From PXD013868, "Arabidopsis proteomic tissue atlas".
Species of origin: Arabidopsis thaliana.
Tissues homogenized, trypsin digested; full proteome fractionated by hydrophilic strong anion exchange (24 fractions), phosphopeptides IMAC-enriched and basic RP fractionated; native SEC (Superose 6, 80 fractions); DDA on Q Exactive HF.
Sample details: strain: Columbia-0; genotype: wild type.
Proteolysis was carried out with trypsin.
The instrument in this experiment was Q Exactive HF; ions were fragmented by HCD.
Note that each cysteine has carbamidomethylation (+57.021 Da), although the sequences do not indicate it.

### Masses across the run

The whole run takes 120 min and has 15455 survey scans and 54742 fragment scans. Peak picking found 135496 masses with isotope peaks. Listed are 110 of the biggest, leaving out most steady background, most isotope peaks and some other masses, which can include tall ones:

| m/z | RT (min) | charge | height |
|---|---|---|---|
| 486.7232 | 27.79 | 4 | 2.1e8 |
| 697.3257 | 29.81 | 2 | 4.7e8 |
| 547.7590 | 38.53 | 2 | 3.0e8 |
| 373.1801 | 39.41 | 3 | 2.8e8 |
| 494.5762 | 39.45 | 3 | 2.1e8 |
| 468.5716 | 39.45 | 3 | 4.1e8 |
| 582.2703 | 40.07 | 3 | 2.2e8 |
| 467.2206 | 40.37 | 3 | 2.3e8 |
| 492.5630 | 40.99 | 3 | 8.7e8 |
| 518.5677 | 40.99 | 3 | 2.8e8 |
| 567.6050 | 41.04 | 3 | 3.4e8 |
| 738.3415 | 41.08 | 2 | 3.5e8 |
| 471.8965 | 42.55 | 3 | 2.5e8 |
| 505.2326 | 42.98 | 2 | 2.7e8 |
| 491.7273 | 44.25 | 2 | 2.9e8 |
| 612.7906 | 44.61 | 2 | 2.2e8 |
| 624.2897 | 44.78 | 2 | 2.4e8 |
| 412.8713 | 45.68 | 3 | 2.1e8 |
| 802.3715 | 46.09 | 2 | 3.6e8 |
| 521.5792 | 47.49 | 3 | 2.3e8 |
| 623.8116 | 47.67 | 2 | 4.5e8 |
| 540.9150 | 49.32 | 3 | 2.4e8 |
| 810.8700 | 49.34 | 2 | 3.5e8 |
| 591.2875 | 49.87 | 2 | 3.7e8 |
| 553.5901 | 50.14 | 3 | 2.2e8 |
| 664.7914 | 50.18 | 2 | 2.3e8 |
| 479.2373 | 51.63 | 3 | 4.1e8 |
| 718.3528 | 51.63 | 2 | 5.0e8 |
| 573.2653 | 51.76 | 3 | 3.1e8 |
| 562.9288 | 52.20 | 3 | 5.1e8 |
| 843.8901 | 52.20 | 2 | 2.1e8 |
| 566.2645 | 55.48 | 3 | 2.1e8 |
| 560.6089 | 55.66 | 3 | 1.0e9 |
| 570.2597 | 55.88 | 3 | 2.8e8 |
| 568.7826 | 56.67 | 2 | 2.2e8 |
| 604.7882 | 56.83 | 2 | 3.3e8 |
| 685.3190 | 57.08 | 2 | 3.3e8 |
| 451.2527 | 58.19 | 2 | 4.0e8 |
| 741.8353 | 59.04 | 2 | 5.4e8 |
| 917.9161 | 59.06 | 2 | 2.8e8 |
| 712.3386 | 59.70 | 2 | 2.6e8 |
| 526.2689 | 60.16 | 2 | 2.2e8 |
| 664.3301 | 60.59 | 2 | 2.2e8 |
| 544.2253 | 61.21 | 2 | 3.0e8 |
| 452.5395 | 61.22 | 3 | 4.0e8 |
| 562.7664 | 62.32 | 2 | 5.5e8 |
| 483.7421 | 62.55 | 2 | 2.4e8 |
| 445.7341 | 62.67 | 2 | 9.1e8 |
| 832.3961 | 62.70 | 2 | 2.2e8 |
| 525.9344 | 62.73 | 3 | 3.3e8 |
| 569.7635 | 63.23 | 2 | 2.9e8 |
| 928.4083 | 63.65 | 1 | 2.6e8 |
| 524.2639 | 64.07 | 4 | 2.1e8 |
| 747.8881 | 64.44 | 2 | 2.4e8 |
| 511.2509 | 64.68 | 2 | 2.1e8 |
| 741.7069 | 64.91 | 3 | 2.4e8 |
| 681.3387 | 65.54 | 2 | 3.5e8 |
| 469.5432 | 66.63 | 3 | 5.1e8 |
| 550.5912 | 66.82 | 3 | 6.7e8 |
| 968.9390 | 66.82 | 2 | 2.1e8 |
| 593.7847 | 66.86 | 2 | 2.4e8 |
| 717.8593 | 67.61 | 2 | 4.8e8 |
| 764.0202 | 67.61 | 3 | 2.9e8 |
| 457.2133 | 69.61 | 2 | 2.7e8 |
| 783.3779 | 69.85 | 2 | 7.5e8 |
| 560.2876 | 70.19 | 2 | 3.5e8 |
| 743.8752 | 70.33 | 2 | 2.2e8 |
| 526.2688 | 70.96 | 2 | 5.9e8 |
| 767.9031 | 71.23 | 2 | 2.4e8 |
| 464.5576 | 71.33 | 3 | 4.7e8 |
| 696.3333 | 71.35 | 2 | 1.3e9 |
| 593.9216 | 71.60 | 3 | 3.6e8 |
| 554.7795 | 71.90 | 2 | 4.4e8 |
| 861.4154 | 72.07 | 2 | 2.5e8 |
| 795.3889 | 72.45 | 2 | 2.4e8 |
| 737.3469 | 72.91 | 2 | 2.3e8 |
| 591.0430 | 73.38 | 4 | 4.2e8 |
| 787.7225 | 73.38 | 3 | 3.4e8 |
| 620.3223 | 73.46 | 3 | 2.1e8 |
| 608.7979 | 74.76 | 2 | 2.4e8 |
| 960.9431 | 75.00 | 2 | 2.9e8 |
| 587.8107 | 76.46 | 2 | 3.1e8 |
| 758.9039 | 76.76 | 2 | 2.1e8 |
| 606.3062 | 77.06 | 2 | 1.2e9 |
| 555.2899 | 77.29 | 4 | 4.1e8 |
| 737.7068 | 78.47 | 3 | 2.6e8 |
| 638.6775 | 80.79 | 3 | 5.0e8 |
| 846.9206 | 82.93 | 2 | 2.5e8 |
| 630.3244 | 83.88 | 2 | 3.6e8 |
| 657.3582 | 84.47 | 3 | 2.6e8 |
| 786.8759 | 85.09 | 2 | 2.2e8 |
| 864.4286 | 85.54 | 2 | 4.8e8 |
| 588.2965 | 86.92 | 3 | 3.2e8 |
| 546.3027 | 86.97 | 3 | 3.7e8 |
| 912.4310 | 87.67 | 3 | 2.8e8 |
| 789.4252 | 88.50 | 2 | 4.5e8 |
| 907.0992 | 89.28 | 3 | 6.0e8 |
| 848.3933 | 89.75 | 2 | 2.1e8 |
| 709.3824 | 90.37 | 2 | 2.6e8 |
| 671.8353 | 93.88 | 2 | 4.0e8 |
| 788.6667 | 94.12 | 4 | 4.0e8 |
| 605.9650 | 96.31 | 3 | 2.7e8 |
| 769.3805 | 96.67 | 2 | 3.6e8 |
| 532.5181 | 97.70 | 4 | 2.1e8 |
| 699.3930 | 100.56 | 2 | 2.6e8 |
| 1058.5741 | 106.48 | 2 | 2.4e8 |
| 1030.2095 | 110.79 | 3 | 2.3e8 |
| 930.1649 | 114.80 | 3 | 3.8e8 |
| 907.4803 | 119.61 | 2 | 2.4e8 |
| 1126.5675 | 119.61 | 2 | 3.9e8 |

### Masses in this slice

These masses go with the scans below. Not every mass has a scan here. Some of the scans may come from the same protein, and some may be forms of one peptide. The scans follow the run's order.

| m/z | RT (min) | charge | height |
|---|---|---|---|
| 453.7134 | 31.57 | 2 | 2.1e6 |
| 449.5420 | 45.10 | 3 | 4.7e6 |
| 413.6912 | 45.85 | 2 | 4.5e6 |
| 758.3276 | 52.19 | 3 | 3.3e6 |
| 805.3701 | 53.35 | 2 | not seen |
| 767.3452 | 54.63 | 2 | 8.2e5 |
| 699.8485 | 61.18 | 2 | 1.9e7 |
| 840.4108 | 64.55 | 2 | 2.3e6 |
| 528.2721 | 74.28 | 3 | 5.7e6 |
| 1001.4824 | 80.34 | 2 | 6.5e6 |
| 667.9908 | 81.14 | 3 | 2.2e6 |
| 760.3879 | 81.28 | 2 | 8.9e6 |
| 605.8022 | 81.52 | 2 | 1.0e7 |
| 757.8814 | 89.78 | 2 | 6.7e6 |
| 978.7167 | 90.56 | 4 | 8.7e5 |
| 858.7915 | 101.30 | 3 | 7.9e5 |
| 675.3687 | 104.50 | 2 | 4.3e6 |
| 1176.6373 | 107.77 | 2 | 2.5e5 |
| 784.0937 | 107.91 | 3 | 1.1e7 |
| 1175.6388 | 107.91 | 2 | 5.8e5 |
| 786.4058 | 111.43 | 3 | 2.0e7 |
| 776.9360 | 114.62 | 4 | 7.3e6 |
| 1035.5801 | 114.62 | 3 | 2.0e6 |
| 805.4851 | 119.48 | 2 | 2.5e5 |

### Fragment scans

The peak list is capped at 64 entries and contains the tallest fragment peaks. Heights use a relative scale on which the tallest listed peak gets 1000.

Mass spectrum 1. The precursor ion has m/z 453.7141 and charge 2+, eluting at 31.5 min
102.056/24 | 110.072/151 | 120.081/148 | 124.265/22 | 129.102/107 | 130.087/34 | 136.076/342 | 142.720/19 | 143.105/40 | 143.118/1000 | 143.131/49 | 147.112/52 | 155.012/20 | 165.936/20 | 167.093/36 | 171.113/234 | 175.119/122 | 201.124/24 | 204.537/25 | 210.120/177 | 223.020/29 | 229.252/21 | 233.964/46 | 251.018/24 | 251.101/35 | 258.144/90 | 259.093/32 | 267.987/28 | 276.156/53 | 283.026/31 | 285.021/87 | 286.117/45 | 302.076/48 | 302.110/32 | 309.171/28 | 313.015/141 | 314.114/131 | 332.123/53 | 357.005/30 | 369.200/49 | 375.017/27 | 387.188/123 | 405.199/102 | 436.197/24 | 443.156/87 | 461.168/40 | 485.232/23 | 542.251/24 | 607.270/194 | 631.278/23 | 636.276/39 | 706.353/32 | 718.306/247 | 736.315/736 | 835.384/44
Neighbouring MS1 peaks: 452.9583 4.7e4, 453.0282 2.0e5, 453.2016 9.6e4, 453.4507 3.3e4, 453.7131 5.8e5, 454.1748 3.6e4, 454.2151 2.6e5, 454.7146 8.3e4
Assignments: y1 (147.11), y2 (276.16), y3 (405.20), y4 (607.27), y5 (736.32), y6 (835.38), b2 (171.11), b5 (631.28), y1-H2O (129.10), y1-NH3 (130.09), y2-H2O (258.14), y3-H2O (387.19), y5-H2O (718.31), a2 (143.12), int. EE (259.09), int. EW[Oxidation]-H2O (314.11), int. EW[Oxidation] (332.12), int. EW[Oxidation]E-H2O (443.16), int. EW[Oxidation]E (461.17), imm E (102.06)
Putative peptide: AVEW[Oxidation]EEK
Match confidence: good

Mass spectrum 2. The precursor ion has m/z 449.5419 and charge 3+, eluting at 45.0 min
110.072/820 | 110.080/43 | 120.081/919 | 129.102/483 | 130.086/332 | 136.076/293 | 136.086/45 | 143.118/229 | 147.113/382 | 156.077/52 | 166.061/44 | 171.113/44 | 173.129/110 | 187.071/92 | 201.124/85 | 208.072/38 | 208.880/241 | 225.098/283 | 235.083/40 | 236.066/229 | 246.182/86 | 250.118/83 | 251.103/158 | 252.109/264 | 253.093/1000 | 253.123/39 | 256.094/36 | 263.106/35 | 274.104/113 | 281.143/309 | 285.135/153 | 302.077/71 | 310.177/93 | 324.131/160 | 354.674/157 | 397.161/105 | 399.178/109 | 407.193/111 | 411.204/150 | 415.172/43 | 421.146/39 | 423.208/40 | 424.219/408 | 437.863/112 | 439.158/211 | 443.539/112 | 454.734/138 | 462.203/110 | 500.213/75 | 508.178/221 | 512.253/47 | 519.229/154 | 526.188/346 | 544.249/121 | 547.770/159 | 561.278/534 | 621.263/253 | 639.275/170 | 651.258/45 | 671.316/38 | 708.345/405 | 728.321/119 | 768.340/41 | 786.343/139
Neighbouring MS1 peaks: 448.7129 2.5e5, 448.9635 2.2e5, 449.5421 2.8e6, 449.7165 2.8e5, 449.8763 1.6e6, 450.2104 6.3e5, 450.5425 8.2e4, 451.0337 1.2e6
Assignments: y1 (147.11), y2 (310.18), y3 (424.22), y4 (561.28), y4++ (281.14), y5 (708.35), y5++ (354.67), y7++ (454.73), y8++ (512.25), y9++ (547.77), y10+++ (411.20), b2 (253.09), b3 (324.13), b4 (439.16), b5 (526.19), b6 (639.28), b7 (786.34), b8++ (462.20), b9++ (519.23), y1-H2O (129.10), y1-NH3 (130.09), y3-NH3 (407.19), y4-NH3 (544.25), b2-H2O (235.08), b4-H2O (421.15), b5-H2O (508.18), b6-H2O (621.26), b7-H2O (768.34), a2 (225.10), precursor-H2O+++ (443.54), int. SL-CO (173.13), int. AD (187.07), int. SL (201.12), int. HN (252.11), int. ADS-H2O (256.09), int. ADS (274.10), int. FH (285.14), int. FHN (399.18), int. HNY (415.17), imm H (110.07), imm F (120.08), imm Y (136.08)
Putative peptide: DHADSLFHNYK
Match confidence: firm

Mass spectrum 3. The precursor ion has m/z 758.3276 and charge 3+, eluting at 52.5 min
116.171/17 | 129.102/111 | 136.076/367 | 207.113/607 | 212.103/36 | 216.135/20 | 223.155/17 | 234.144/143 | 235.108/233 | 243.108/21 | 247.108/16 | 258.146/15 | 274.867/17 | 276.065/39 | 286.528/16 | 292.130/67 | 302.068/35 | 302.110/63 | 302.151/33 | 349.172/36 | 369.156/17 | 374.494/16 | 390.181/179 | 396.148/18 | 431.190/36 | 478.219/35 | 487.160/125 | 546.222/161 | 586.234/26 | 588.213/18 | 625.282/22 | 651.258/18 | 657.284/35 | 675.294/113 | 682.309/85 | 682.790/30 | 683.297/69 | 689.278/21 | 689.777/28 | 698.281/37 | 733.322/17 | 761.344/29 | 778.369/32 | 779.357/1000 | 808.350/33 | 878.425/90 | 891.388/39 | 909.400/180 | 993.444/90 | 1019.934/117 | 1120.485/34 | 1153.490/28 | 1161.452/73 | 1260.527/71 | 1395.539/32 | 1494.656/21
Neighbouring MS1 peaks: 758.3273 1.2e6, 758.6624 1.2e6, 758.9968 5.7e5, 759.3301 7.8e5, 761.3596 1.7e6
Assignments: y2 (234.14), y3 (349.17), y4 (478.22), y5 (625.28), y6 (682.31), y7 (779.36), y7++ (390.18), y8 (878.43), y9 (993.44), y10 (1153.49), y12++ (682.79), y13++ (733.32), y19++ (1019.93), b2 (235.11), b3 (292.13), b8 (808.35), b9 (909.40), b11 (1120.49), b13 (1395.54), b13++ (698.28), y1-H2O (129.10), y2-H2O (216.14), y7-H2O (761.34), b9-H2O (891.39), b13-H2O++ (689.28), b13-NH3++ (689.78), a2 (207.11), int. PN (212.10), int. KE (258.15), int. CD (276.07), int. PGF (302.15), int. PGFE (431.19), int. PNCD (487.16), int. PGFEN[Deamidated] (546.22), imm Y (136.08)
Putative peptide: AYGSGKEDTPNCDVPGFEN[Deamidated]SK
Match confidence: firm

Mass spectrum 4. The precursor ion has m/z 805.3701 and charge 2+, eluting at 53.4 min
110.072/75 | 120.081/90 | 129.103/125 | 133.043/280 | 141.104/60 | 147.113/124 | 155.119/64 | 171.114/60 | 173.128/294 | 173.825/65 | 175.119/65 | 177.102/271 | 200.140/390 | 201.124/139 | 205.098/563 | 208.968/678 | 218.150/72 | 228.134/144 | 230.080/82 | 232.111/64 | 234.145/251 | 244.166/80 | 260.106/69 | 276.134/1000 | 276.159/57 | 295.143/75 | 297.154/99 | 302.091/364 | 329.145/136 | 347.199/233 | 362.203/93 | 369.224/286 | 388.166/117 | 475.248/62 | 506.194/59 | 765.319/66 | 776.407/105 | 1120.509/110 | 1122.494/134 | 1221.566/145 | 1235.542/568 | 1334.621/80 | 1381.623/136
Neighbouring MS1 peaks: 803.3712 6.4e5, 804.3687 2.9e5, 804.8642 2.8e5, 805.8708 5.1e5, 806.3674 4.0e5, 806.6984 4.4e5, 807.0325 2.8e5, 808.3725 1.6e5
Assignments: y1 (147.11), y2 (218.15), y3 (347.20), y4 (475.25), y7 (776.41), y10 (1120.51), y11 (1235.54), y12 (1334.62), b2 (205.10), b3 (276.13), y1-H2O (129.10), y2-H2O (200.14), y2-NH3 (201.12), a2 (177.10), int. AV (171.11), int. QEA (329.15), imm F (120.08)
Putative peptide: GFAVDDNDSTIQEAK
Match confidence: firm

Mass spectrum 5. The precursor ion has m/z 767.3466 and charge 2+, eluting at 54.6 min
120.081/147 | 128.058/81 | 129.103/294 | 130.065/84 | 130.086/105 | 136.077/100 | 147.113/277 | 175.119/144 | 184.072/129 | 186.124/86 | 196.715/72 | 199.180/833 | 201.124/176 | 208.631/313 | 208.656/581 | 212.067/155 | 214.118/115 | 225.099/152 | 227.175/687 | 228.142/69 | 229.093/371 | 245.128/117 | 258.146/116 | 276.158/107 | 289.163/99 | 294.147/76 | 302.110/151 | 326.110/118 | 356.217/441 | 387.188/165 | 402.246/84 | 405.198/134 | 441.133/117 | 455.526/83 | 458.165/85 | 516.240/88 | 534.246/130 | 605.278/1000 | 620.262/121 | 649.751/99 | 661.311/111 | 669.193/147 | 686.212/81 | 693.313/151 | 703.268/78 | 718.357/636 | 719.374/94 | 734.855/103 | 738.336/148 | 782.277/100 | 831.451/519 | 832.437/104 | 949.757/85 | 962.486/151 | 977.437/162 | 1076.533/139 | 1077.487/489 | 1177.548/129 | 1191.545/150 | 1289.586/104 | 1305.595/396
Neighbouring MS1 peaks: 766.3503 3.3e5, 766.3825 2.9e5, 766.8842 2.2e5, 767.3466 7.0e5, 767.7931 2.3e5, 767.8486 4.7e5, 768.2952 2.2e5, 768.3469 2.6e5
Assignments: y1 (147.11), y2 (276.16), y3 (405.20), y4 (534.25), y5 (605.28), y6 (718.36), y7 (831.45), y8 (962.49), y9 (1076.53), y10 (1191.55), y11 (1305.60), b2 (229.09), b4 (458.17), y1-H2O (129.10), y1-NH3 (130.09), y2-H2O (258.15), y3-H2O (387.19), y4-H2O (516.24), b2-NH3 (212.07), b3-NH3 (326.11), b4-NH3 (441.13), b6-NH3 (686.21), int. LI-CO (199.18), int. LI (227.18)
Putative peptide: NNNDNMLIAEEEK
Match confidence: firm

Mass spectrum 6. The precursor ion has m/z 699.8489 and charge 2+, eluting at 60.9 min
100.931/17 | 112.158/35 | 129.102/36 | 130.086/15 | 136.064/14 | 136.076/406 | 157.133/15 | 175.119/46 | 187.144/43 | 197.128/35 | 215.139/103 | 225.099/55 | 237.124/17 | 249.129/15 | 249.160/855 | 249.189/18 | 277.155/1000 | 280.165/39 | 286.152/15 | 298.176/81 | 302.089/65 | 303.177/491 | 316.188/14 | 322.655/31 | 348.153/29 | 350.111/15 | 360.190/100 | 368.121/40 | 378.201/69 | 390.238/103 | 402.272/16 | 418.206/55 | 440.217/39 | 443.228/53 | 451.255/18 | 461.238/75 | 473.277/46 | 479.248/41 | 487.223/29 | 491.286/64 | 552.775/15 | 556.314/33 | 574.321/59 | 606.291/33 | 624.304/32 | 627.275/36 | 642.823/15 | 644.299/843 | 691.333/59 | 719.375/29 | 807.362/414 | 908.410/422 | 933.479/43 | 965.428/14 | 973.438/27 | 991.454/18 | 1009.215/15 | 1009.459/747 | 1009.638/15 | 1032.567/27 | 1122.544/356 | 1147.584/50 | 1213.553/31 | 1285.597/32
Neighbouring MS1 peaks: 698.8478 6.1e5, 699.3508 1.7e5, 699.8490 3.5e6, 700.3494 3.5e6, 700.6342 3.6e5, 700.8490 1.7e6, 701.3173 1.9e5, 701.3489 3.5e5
Assignments: y1 (175.12), y2 (303.18), y3 (418.21), y5 (644.30), y5++ (322.66), y6 (807.36), y7 (908.41), y8 (1009.46), y9 (1122.54), y10 (1285.60), b2 (277.16), b3 (390.24), b4 (491.29), y2-NH3 (286.15), y5-NH3 (627.28), y8-H2O (991.45), y9-H2O++ (552.78), b4-H2O (473.28), b5-H2O (574.32), a2 (249.16), precursor-NH3++ (691.33), int. IT-CO (187.14), int. IT-H2O (197.13), int. IT (215.14), int. ITT-H2O (298.18), int. ITT (316.19), int. YIT-H2O (360.19), int. YIT (378.20), int. YITT (479.25), imm Y (136.08)
Putative peptide: LYITTYPEDQR
Match confidence: firm

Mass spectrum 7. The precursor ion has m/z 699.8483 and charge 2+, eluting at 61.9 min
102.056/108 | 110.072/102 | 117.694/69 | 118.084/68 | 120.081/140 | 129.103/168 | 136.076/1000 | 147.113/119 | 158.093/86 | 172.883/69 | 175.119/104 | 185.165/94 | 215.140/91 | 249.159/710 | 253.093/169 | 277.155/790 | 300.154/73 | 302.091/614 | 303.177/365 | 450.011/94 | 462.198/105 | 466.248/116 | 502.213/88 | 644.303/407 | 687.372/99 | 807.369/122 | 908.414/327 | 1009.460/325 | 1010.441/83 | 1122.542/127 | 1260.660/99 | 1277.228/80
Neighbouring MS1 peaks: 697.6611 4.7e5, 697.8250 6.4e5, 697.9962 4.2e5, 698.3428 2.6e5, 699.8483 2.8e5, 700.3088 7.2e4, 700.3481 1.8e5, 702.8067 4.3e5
Same precursor as scan 6. Recurring here: that scan's b2, y1, y2, y5, y6, y7, y8 and y9.
Assignments: y1 (175.12), y2 (303.18), y5 (644.30), y6 (807.37), y7 (908.41), y8 (1009.46), y9 (1122.54), b2 (277.16), y1-NH3 (158.09), a2 (249.16), int. IT (215.14), imm E (102.06), imm Y (136.08)
Putative peptide: LYITTYPEDQR
Match confidence: firm

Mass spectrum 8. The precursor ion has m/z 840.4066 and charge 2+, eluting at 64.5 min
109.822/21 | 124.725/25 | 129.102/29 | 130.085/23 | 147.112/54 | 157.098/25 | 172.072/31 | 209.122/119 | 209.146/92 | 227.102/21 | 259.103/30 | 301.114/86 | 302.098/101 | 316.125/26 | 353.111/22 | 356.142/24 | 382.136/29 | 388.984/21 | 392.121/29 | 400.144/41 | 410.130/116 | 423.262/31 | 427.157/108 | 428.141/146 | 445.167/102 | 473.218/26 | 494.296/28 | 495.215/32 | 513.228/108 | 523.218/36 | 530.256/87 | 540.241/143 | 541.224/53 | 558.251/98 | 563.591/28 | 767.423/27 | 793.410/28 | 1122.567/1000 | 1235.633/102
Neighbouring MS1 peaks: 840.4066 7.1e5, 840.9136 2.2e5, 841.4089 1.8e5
Assignments: y1 (147.11), y3 (423.26), y4 (494.30), y7 (767.42), y10 (1122.57), b3 (259.10), b4 (316.13), b5 (445.17), b6 (558.25), y1-H2O (129.10), y1-NH3 (130.09), b5-H2O (427.16), b5-NH3 (428.14), b6-H2O (540.24), b6-NH3 (541.22), a6 (530.26), int. NG (172.07), int. PE (227.10), int. NGE (301.11), int. PEE (356.14)
Putative peptide: GSNGEIPEETTAAYLK
Match confidence: firm

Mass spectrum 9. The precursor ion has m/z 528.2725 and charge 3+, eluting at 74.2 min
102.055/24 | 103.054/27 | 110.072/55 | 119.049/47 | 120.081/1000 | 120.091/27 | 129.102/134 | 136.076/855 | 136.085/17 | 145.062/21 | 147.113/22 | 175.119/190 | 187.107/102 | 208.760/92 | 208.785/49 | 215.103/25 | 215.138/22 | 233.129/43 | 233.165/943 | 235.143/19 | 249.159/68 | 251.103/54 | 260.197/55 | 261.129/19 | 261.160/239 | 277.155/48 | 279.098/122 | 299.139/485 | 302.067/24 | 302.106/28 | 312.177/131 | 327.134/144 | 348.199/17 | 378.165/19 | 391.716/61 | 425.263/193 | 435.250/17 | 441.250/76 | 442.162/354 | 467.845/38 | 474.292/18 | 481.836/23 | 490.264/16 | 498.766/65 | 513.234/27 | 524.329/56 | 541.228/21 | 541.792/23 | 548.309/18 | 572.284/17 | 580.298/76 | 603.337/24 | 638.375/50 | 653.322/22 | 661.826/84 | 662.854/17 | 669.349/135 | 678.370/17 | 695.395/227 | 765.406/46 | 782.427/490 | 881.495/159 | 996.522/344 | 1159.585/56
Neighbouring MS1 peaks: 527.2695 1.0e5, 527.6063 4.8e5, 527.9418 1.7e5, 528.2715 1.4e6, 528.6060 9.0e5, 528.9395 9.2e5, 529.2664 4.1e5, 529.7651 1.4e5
Assignments: y1 (175.12), y2 (312.18), y3 (425.26), y4 (524.33), y5 (638.38), y6 (695.40), y6++ (348.20), y7 (782.43), y7++ (391.72), y8 (881.50), y8++ (441.25), y9 (996.52), y9++ (498.77), y10 (1159.59), y10++ (580.30), y11++ (661.83), b2 (261.16), y6-NH3 (678.37), y7-NH3 (765.41), y11-NH3++ (653.32), a2 (233.17), int. SG (145.06), int. VS (187.11), int. DV (215.10), int. IY-CO (249.16), int. YD-CO (251.10), int. IY (277.16), int. YD (279.10), int. YY-CO (299.14), int. YY (327.13), int. YDV (378.17), int. YYD (442.16), int. YYDV (541.23), imm H (110.07), imm F (120.08), imm Y (136.08)
Putative peptide: FIYYDVSGNVLHR
Match confidence: firm

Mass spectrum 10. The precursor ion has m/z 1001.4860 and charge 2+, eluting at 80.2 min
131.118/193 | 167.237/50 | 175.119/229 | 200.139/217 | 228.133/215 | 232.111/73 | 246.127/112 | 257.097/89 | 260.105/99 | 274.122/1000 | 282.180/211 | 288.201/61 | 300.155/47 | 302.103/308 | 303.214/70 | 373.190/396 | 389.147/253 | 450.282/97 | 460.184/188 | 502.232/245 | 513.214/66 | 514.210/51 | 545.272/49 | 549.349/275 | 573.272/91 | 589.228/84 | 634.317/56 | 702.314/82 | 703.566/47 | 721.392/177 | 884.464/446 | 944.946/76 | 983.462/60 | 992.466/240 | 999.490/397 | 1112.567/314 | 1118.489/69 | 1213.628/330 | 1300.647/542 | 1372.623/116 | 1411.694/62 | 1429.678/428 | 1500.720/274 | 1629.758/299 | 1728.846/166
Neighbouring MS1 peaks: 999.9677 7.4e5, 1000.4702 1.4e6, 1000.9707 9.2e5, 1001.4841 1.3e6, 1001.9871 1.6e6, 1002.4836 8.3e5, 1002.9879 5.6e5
Assignments: y1 (175.12), y2 (303.21), y3 (450.28), y4 (549.35), y6 (721.39), y7 (884.46), y8 (999.49), y9 (1112.57), y10 (1213.63), y11 (1300.65), y12 (1429.68), y13 (1500.72), y14 (1629.76), y15 (1728.85), y16++ (944.95), b2 (274.12), b3 (373.19), b4 (502.23), b5 (573.27), b6 (702.31), b10 (1118.49), y12-H2O (1411.69), a2 (246.13), a5 (545.27), precursor-H2O++ (992.47), int. CV-CO (232.11), int. CV (260.11), int. VEA (300.16), int. CVE (389.15), int. CVEA (460.18)
Putative peptide: ICVEAESTLDYGDVFKR
Match confidence: firm

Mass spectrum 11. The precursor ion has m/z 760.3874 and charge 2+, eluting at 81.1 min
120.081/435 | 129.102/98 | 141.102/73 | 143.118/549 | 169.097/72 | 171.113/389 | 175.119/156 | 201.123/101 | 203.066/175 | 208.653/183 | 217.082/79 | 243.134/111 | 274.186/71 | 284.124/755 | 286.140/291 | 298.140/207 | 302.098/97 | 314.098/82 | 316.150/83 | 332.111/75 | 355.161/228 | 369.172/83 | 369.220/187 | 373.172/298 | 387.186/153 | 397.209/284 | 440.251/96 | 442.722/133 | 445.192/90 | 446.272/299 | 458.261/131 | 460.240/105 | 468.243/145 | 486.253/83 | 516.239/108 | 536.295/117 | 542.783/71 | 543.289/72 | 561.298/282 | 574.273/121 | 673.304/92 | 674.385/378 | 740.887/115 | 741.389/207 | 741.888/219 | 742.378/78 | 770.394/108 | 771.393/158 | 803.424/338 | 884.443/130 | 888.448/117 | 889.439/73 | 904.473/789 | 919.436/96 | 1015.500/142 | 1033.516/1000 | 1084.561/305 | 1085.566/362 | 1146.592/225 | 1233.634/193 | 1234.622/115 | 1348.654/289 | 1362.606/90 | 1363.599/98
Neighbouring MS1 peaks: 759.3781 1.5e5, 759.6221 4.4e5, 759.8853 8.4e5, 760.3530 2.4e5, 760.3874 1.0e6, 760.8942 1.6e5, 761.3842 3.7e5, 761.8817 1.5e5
Assignments: y1 (175.12), y2 (274.19), y4 (446.27), y5 (561.30), y6 (674.39), y7 (803.42), y8 (904.47), y9 (1033.52), y10 (1146.59), y11 (1233.63), y12 (1348.65), b2 (171.11), b3 (286.14), b4 (373.17), b5 (486.25), y5-H2O (543.29), y9-H2O (1015.50), b4-H2O (355.16), b5-H2O (468.24), a2 (143.12), a5 (458.26), int. SL (201.12), int. DS (203.07), int. DT (217.08), int. LE (243.13), int. DSL-H2O (298.14), int. DSL (316.15), int. DTAV (387.19), int. DSLE (445.19)
Putative peptide: AVDSLETEIDTAVR selected as M+1
Match confidence: firm

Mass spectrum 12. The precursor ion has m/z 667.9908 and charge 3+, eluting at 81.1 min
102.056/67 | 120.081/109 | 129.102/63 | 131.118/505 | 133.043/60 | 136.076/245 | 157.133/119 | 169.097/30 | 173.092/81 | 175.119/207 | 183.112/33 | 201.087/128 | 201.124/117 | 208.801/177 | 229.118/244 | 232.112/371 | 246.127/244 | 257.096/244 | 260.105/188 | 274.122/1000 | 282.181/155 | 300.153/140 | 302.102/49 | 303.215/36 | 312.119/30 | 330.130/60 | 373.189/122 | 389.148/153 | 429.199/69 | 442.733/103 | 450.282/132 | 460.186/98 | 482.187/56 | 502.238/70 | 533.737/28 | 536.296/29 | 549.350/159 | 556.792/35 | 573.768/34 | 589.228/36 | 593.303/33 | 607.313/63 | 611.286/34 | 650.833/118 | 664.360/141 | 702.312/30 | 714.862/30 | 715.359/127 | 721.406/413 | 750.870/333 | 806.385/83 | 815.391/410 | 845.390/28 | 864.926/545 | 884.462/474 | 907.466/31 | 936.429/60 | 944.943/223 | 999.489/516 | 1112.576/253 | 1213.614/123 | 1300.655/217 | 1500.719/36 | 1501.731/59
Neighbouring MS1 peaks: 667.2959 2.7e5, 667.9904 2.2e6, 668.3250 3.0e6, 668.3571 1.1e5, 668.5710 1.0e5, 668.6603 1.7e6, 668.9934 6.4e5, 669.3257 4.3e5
Same neutral mass as scan 10, in a different charge state. Recurring here: scan 10's y6, y7, y8, y9, y10, y11, y13 and y16++.
Assignments: y1 (175.12), y2 (303.22), y3 (450.28), y4 (549.35), y6 (721.41), y7 (884.46), y7++ (442.73), y8 (999.49), y9 (1112.58), y9++ (556.79), y10 (1213.61), y10++ (607.31), y11 (1300.66), y11++ (650.83), y12++ (715.36), y13 (1500.72), y13++ (750.87), y14++ (815.39), y15++ (864.93), y16++ (944.94), b2 (274.12), b3 (373.19), b4 (502.24), b6 (702.31), y14-H2O++ (806.39), y16-NH3++ (936.43), a2 (246.13), int. EA-CO (173.09), int. EA (201.09), int. VE-CO (201.12), int. VE (229.12), int. CV-CO (232.11), int. CV (260.11), int. VEA (300.15), int. EAE-H2O (312.12), int. EAE (330.13), int. CVE (389.15), int. VEAE (429.20), int. CVEA (460.19), imm E (102.06), imm F (120.08), imm C(cam) (133.04), imm Y (136.08), y13 13C (1501.73)
Putative peptide: ICVEAESTLDYGDVFKR
Match confidence: firm

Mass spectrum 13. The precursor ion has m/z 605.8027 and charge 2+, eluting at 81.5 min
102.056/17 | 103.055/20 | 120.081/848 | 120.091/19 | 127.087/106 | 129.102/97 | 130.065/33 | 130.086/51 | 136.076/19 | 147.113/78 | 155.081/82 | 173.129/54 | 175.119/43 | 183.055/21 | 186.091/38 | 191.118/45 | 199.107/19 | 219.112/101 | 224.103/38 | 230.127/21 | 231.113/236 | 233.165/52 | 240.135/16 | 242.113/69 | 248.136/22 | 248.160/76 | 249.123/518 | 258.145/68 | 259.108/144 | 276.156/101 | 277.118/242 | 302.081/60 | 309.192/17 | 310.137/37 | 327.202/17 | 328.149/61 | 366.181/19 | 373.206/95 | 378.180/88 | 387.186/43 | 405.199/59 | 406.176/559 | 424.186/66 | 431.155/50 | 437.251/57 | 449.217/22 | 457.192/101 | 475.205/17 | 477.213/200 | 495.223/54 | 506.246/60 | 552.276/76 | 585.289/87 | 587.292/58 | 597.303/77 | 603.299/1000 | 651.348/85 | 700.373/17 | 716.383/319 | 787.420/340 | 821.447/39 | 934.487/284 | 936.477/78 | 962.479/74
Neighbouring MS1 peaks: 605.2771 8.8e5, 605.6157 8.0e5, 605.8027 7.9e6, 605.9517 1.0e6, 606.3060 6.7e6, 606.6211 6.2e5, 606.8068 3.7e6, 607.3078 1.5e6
Assignments: y1 (147.11), y2 (276.16), y3 (405.20), y4 (506.25), y5 (603.30), y6 (716.38), y7 (787.42), y8 (934.49), b2 (277.12), b3 (424.19), b4 (495.22), y1-H2O (129.10), y1-NH3 (130.09), y2-H2O (258.15), y3-H2O (387.19), y5-H2O (585.29), b2-H2O (259.11), b3-H2O (406.18), b4-H2O (477.21), a1 (102.06), a2 (249.12), int. FA-CO (191.12), int. PT (199.11), int. FA (219.11), int. PTE (328.15), int. FFA (366.18), int. PTEE (457.19), imm F (120.08)
Putative peptide: EFFALPTEEK
Match confidence: firm

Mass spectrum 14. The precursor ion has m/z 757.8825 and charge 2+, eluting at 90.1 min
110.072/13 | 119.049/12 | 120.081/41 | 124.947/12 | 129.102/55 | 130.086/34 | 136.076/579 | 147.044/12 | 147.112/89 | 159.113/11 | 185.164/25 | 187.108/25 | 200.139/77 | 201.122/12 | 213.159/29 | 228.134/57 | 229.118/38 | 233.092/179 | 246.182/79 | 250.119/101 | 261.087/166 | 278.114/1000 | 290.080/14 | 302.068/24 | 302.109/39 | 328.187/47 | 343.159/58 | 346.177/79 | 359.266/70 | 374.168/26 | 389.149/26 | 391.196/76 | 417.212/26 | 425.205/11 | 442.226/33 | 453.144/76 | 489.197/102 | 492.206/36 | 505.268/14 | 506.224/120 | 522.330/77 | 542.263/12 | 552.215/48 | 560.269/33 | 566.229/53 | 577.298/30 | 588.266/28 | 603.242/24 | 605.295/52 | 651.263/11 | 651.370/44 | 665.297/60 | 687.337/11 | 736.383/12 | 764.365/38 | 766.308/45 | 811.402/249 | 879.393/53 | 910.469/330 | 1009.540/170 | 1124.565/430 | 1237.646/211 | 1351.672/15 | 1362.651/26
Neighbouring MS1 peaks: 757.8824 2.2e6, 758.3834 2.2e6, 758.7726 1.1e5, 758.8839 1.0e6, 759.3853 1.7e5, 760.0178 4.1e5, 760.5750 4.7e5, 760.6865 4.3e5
Assignments: y1 (147.11), y2 (246.18), y3 (359.27), y4 (522.33), y5 (651.37), y6 (811.40), y7 (910.47), y8 (1009.54), y8++ (505.27), y9 (1124.57), y10 (1237.65), b2 (278.11), b3 (391.20), b4 (506.22), b5 (605.30), y1-H2O (129.10), y1-NH3 (130.09), b2-NH3 (261.09), b3-NH3 (374.17), b4-NH3 (489.20), b5-NH3 (588.27), b6-NH3 (687.34), a2 (250.12), a5 (577.30), int. IV-CO (185.16), int. NI-CO (200.14), int. ID-CO (201.12), int. IV (213.16), int. NI (228.13), int. ID (229.12), int. CE (290.08), int. IDV (328.19), int. NID (343.16), int. VCE (389.15), int. NIDV (442.23), int. CEY (453.14), int. VCEY (552.22), int. CEYI (566.23), imm Y (136.08)
Putative peptide: YNIDVVCEYIVK
Match confidence: firm

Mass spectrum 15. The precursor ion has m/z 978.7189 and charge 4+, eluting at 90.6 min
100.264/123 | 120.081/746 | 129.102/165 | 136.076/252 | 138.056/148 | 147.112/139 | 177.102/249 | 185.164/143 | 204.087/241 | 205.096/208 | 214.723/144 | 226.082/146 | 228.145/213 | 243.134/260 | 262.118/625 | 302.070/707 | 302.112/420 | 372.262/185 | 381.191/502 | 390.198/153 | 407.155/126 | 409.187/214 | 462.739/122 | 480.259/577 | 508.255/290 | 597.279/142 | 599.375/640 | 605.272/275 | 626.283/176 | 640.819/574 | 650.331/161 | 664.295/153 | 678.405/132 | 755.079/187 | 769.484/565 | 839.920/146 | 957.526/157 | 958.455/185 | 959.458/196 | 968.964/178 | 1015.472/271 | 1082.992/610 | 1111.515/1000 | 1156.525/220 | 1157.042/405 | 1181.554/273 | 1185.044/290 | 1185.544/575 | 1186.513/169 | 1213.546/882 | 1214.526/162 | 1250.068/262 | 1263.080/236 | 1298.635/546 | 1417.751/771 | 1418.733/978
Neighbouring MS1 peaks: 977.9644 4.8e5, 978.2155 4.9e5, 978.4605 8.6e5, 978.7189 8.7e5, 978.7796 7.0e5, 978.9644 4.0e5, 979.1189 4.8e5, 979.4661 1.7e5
Assignments: y1 (147.11), y3 (372.26), y13 (1418.73), y20++ (1111.52), y21++ (1185.04), b2 (228.15), b8 (958.46), b9 (1015.47), b9++ (508.26), b12 (1298.64), y1-H2O (129.10), b11-H2O (1181.55), b12-H2O++ (640.82), b21-H2O++ (1157.04), imm F (120.08), b8 13C (959.46), y21++ 13C (1185.54)
Putative peptide: ARPLFEDEGPSVIEFPGDCTICVNTSDDTLSNPKK selected as M+3
Match confidence: good

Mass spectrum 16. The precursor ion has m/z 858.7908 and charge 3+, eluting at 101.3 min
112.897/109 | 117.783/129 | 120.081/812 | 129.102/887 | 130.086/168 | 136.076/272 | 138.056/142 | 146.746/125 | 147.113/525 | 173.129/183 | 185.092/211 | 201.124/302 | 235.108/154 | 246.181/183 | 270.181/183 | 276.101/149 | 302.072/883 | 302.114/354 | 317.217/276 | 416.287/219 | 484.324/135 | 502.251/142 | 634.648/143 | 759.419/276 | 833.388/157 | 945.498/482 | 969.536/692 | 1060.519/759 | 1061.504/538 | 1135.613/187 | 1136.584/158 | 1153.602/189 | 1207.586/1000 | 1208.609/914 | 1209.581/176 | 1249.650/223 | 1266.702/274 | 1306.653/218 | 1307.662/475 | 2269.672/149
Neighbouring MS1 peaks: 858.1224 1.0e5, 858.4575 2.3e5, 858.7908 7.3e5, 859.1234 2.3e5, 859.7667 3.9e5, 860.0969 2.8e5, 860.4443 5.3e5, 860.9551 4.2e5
Assignments: y1 (147.11), y2 (246.18), y3 (317.22), y4 (416.29), y7 (759.42), y9 (945.50), y10 (1060.52), y11 (1207.59), y12 (1306.65), b10 (969.54), b13 (1266.70), y1-H2O (129.10), y1-NH3 (130.09), b12-H2O (1135.61), b12-NH3 (1136.58), int. SL-CO (173.13), int. PS (185.09), int. SL (201.12), int. VAV (270.18), imm F (120.08), y12 13C (1307.66)
Putative peptide: KVSLELGGNAPSIVFDDADLDVAVK selected as M+2
Match confidence: good

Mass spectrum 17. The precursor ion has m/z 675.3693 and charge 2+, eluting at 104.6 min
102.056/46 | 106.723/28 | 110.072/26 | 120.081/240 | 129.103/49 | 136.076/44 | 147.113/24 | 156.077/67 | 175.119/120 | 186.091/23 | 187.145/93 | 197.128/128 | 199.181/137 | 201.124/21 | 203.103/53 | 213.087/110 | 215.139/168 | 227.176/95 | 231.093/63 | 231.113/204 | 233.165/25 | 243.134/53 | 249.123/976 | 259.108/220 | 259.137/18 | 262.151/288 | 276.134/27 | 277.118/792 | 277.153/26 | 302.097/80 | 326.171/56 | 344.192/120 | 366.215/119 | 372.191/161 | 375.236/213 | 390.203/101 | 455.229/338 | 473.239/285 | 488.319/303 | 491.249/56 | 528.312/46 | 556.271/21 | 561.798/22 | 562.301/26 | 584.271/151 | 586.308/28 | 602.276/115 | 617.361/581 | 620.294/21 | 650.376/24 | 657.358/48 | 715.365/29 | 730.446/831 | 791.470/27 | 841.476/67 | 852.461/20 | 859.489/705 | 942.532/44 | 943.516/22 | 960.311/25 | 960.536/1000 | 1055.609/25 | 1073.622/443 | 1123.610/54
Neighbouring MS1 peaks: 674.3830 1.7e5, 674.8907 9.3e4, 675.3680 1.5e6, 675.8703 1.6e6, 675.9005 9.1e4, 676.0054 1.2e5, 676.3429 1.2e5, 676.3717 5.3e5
Assignments: y1 (175.12), y2 (262.15), y3 (375.24), y4 (488.32), y5 (617.36), y6 (730.45), y7 (859.49), y8 (960.54), y9 (1073.62), b2 (277.12), b3 (390.20), b4 (491.25), b5 (620.29), y7-H2O (841.48), y8-H2O (942.53), y8-NH3 (943.52), y9-H2O (1055.61), y9-H2O++ (528.31), b2-H2O (259.11), b3-H2O (372.19), b4-H2O (473.24), b6-H2O (715.37), a1 (102.06), a2 (249.12), int. LT-CO (187.15), int. LT-H2O (197.13), int. LL-CO (199.18), int. LS (201.12), int. LT (215.14), int. LL (227.18), int. EI (243.13), imm F (120.08)
Putative peptide: EFLTEIELLSR
Match confidence: firm

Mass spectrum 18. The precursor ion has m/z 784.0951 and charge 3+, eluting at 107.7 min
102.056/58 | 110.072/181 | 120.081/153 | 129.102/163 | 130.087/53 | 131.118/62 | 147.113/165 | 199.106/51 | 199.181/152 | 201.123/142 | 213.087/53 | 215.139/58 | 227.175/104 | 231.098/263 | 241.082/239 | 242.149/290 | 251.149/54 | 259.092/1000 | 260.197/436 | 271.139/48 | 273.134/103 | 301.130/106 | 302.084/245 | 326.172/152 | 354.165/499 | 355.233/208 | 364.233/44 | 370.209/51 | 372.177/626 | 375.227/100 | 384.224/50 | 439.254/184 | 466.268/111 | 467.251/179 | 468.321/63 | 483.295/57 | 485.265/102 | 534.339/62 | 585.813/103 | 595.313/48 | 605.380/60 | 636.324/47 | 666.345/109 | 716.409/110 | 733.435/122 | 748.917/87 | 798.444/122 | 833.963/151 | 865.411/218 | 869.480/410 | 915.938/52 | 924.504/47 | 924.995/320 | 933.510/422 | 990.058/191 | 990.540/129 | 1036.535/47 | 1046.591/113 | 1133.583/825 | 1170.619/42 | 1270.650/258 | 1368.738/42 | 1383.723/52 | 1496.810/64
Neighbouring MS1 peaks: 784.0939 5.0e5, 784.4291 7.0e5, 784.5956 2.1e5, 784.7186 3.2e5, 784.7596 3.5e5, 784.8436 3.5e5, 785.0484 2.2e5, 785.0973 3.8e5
Assignments: y1 (147.11), y2 (260.20), y3 (375.23), y9 (1036.54), y10 (1133.58), y11 (1270.65), y12 (1383.72), y13 (1496.81), y13++ (748.92), y14++ (798.44), y15++ (833.96), y16++ (869.48), y17++ (933.51), y18++ (990.06), y19++ (1046.59), b2 (259.09), b3 (372.18), b4 (485.27), y1-H2O (129.10), y1-NH3 (130.09), y17-H2O++ (924.50), y17-NH3++ (925.00), b2-H2O (241.08), b3-H2O (354.17), b4-H2O (467.25), b5-H2O (595.31), b6-H2O (666.35), a1 (102.06), a2 (231.10), int. LI-CO (199.18), int. LI (227.18), int. IQ (242.15), int. LH (251.15), int. QAA (271.14), int. LIQ (355.23), int. LLH (364.23), int. QAAV (370.21), int. IQAA (384.22), imm H (110.07), imm F (120.08)
Putative peptide: EELIQAAVLLHPSFVNVDDIK
Match confidence: firm

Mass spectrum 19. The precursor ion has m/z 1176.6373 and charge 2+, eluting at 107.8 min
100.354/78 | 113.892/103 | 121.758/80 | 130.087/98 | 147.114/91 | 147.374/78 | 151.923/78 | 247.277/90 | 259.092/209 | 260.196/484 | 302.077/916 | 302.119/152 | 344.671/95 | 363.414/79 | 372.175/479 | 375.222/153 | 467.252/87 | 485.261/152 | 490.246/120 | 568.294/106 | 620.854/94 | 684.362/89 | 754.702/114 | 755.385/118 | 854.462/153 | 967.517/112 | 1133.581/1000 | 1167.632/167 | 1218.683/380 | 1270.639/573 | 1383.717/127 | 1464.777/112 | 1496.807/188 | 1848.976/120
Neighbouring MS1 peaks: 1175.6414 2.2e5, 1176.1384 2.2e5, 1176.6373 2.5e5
Assignments: y1 (147.11), y2 (260.20), y3 (375.22), y4 (490.25), y10 (1133.58), y11 (1270.64), y12 (1383.72), y13 (1496.81), b2 (259.09), b3 (372.18), b4 (485.26), b6 (684.36), b7 (755.39), b8 (854.46), y1-NH3 (130.09), y17-NH3 (1848.98), b4-H2O (467.25)
Putative peptide: EELIQAAVLLHPSFVNVDDIK selected as M+2
Match confidence: firm

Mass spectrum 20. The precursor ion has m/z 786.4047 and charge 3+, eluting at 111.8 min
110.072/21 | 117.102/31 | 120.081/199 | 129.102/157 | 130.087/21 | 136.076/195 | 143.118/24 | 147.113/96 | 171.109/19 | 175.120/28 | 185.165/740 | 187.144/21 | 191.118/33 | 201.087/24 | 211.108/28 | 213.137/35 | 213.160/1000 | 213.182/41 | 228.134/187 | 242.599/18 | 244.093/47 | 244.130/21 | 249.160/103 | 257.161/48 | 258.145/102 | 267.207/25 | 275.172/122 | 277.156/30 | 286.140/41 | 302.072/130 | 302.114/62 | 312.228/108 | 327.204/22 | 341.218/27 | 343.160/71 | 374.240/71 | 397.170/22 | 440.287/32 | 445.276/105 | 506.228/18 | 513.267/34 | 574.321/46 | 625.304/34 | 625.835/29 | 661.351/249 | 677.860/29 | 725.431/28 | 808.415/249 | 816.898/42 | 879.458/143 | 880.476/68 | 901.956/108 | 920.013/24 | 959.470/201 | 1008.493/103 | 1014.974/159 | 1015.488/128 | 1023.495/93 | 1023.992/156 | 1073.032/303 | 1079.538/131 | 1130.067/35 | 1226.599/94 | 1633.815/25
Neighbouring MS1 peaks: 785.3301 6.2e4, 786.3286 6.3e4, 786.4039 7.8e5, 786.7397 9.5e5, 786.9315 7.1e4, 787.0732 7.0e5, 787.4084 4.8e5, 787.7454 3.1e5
Assignments: y1 (147.11), y2 (275.17), y3 (374.24), y4 (445.28), y5 (574.32), y6 (661.35), y7 (808.42), y8 (879.46), y9 (1008.49), y10 (1079.54), y11 (1226.60), y12++ (677.86), y14++ (816.90), y16++ (901.96), y17++ (959.47), y18++ (1023.50), y19++ (1073.03), b2 (213.16), b3 (312.23), b4 (440.29), y1-H2O (129.10), y1-NH3 (130.09), y2-H2O (257.16), y2-NH3 (258.15), y18-NH3++ (1014.97), a2 (185.17), int. AE (201.09), int. VQ (228.13), int. QD (244.09), int. DK (244.13), int. IY-CO (249.16), int. IY (277.16), int. DGI (286.14), int. LVQ (341.22), int. VQD (343.16), imm F (120.08), imm Y (136.08), y18++ 13C (1023.99)
Putative peptide: VLVQDGIYDKFAEAFSEAVQK
Match confidence: firm

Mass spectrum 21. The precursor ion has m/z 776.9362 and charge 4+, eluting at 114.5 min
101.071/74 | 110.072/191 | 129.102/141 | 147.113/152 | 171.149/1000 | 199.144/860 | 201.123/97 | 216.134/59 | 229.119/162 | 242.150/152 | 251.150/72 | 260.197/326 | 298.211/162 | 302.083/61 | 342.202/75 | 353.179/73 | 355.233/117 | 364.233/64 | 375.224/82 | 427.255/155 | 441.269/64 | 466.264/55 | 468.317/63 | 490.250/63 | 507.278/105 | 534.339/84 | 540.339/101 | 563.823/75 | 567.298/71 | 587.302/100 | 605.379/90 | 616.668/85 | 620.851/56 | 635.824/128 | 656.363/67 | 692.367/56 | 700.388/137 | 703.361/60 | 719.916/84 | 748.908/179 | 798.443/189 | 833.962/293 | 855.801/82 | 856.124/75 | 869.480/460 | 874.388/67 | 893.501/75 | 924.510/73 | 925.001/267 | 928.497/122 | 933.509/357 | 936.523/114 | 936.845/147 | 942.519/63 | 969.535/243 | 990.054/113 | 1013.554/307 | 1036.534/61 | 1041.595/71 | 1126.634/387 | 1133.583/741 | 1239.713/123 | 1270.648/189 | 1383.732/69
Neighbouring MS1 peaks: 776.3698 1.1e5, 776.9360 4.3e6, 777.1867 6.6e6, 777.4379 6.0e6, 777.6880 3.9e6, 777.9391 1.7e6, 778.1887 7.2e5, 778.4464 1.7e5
Compared with scan 18, this peptide measures about 754.45 Da heavier. The peaks in common include that scan's y11, y12, y13++, y14++, y15++, y16++, y17++ and y18++. Shifted by that mass: that scan's b2 to 1013.55 (b9 here), b3 to 1126.63 (b10 here), b4 to 1239.71 (b11 here).
Assignments: y1 (147.11), y2 (260.20), y3 (375.22), y4 (490.25), y6 (703.36), y9 (1036.53), y10 (1133.58), y10++ (567.30), y11 (1270.65), y11++ (635.82), y12 (1383.73), y12++ (692.37), y13++ (748.91), y14++ (798.44), y15++ (833.96), y16++ (869.48), y17++ (933.51), y18++ (990.05), y23+++ (855.80), y24+++ (893.50), y26+++ (969.54), b2 (199.14), b3 (298.21), b4 (427.26), b5 (540.34), b9 (1013.55), b9++ (507.28), b10 (1126.63), b10++ (563.82), b11 (1239.71), b13++ (719.92), y1-H2O (129.10), y17-H2O++ (924.51), y17-NH3++ (925.00), a2 (171.15), int. LS (201.12), int. SK (216.13), int. VE (229.12), int. IQ (242.15), int. LH (251.15), int. VEL (342.20), int. LIQ (355.23), int. LLH (364.23), int. VVEL (441.27), imm Q (101.07), imm H (110.07)
Putative peptide: VVVELSKEELIQAAVLLHPSFVNVDDIK
Match confidence: firm

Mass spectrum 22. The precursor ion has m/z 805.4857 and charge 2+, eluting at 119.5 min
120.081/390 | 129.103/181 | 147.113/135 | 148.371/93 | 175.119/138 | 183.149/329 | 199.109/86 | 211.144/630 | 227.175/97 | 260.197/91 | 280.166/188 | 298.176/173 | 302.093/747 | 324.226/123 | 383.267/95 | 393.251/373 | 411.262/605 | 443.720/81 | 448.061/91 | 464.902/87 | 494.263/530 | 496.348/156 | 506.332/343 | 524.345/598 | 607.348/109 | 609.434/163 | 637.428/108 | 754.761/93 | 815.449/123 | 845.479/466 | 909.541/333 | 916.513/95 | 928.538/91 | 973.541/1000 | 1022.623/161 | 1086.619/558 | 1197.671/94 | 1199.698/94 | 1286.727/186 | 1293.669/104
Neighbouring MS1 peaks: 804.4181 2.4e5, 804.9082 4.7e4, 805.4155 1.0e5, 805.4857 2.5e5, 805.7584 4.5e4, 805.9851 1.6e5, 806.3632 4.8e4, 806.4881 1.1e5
Assignments: y1 (147.11), y2 (260.20), y7 (845.48), y8 (916.51), y9 (973.54), y10 (1086.62), y11 (1199.70), y12 (1286.73), b2 (211.14), b3 (324.23), b4 (411.26), b5 (524.35), b6 (637.43), y1-H2O (129.10), y9-CH4SO (909.54), y10-CH4SO (1022.62), b4-H2O (393.25), b5-H2O (506.33), a2 (183.15), a4 (383.27), a5 (496.35), a6 (609.43), int. LI (227.18), int. PLS-H2O (280.17), int. PLS (298.18)
Putative peptide: LPLSLIGAPLEM[Oxidation]VLK
Match confidence: firm

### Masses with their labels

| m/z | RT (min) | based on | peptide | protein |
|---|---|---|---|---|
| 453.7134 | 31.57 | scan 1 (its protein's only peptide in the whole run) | AVEW[Oxidation]EEK | CYTC-1 (rests on one peptide) |
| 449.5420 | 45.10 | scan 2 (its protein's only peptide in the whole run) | DHADSLFHNYK | DGD2 (rests on one peptide) |
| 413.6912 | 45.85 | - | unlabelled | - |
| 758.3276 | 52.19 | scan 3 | AYGSGKEDTPNCDVPGFEN[Deamidated]SK | protein-synthesizing GTPase (A0A384KBB6) |
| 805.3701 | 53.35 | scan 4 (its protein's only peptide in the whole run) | GFAVDDNDSTIQEAK | PDV1 (rests on one peptide) |
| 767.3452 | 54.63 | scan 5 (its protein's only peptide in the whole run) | NNNDNMLIAEEEK | HDG4 (rests on one peptide) |
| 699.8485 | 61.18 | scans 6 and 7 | LYITTYPEDQR | 2-oxoglutarate (2OG) and Fe(II)-dependent oxygenase superfamily protein (Q84K82) |
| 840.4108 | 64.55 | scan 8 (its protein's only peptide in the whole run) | GSNGEIPEETTAAYLK | GDPD5 (rests on one peptide) |
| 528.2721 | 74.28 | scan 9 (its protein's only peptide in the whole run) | FIYYDVSGNVLHR | PAP7 (rests on one peptide) |
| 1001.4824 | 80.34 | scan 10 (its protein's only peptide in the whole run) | ICVEAESTLDYGDVFKR | Pyruvate kinase (A0A178UH02) (rests on one peptide) |
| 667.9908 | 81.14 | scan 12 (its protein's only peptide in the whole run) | ICVEAESTLDYGDVFKR | Pyruvate kinase (A0A178UH02) (rests on one peptide) |
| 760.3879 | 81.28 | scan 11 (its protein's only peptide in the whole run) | AVDSLETEIDTAVR selected as M+1 | AHL (rests on one peptide) |
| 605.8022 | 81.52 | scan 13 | EFFALPTEEK | 2-oxoglutarate (2OG) and Fe(II)-dependent oxygenase superfamily protein (Q84K82) |
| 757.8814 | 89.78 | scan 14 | YNIDVVCEYIVK | protein-synthesizing GTPase (A0A384KBB6) |
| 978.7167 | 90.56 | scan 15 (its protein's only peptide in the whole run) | ARPLFEDEGPSVIEFPGDCTICVNTSDDTLSNPKK selected as M+3 | KIN14A (rests on one peptide) |
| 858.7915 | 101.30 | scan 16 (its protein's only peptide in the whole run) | KVSLELGGNAPSIVFDDADLDVAVK selected as M+2 | ALDH5F1 (rests on one peptide) |
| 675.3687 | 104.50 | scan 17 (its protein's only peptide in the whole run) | EFLTEIELLSR | At1g06840 (rests on one peptide) |
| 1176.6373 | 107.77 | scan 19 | EELIQAAVLLHPSFVNVDDIK selected as M+2 | Dienelactone hydrolase domain-containing protein (A0A654FBX6) |
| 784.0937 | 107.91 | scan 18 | EELIQAAVLLHPSFVNVDDIK | Dienelactone hydrolase domain-containing protein (A0A654FBX6) |
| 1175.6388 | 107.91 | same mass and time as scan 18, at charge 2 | EELIQAAVLLHPSFVNVDDIK | Dienelactone hydrolase domain-containing protein (A0A654FBX6) |
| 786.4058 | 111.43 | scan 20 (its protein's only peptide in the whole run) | VLVQDGIYDKFAEAFSEAVQK | ALDH5F1 (rests on one peptide) |
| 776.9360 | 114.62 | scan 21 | VVVELSKEELIQAAVLLHPSFVNVDDIK | Dienelactone hydrolase domain-containing protein (A0A654FBX6) |
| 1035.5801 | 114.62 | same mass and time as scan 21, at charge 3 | VVVELSKEELIQAAVLLHPSFVNVDDIK | Dienelactone hydrolase domain-containing protein (A0A654FBX6) |
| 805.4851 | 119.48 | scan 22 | LPLSLIGAPLEM[Oxidation]VLK | NAD(P)-binding Rossmann-fold superfamily protein (Q949S7) |

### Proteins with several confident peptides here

- Scans 3 and 14: 2 peptides of protein-synthesizing GTPase (At1g04170, A0A384KBB6). These scans cover residues 96-116 and 223-234 of its 465 residues.
- Scans 6, 7 and 13: 2 peptides of 2-oxoglutarate (2OG) and Fe(II)-dependent oxygenase superfamily protein (At5g20400, Q84K82). These scans cover residues 98-107 and 138-148 of its 348 residues.
- Scans 16 and 20: 2 peptides of Succinate-semialdehyde dehydrogenase, mitochondrial (ALDH5F1, Q9SAK4). These scans cover residues 293-317 and 337-357 of its 528 residues.
- Scans 18, 19 and 21: 2 peptides of Dienelactone hydrolase domain-containing protein (At3g23600, A0A654FBX6). These scans cover residues 132-159 of its 239 residues.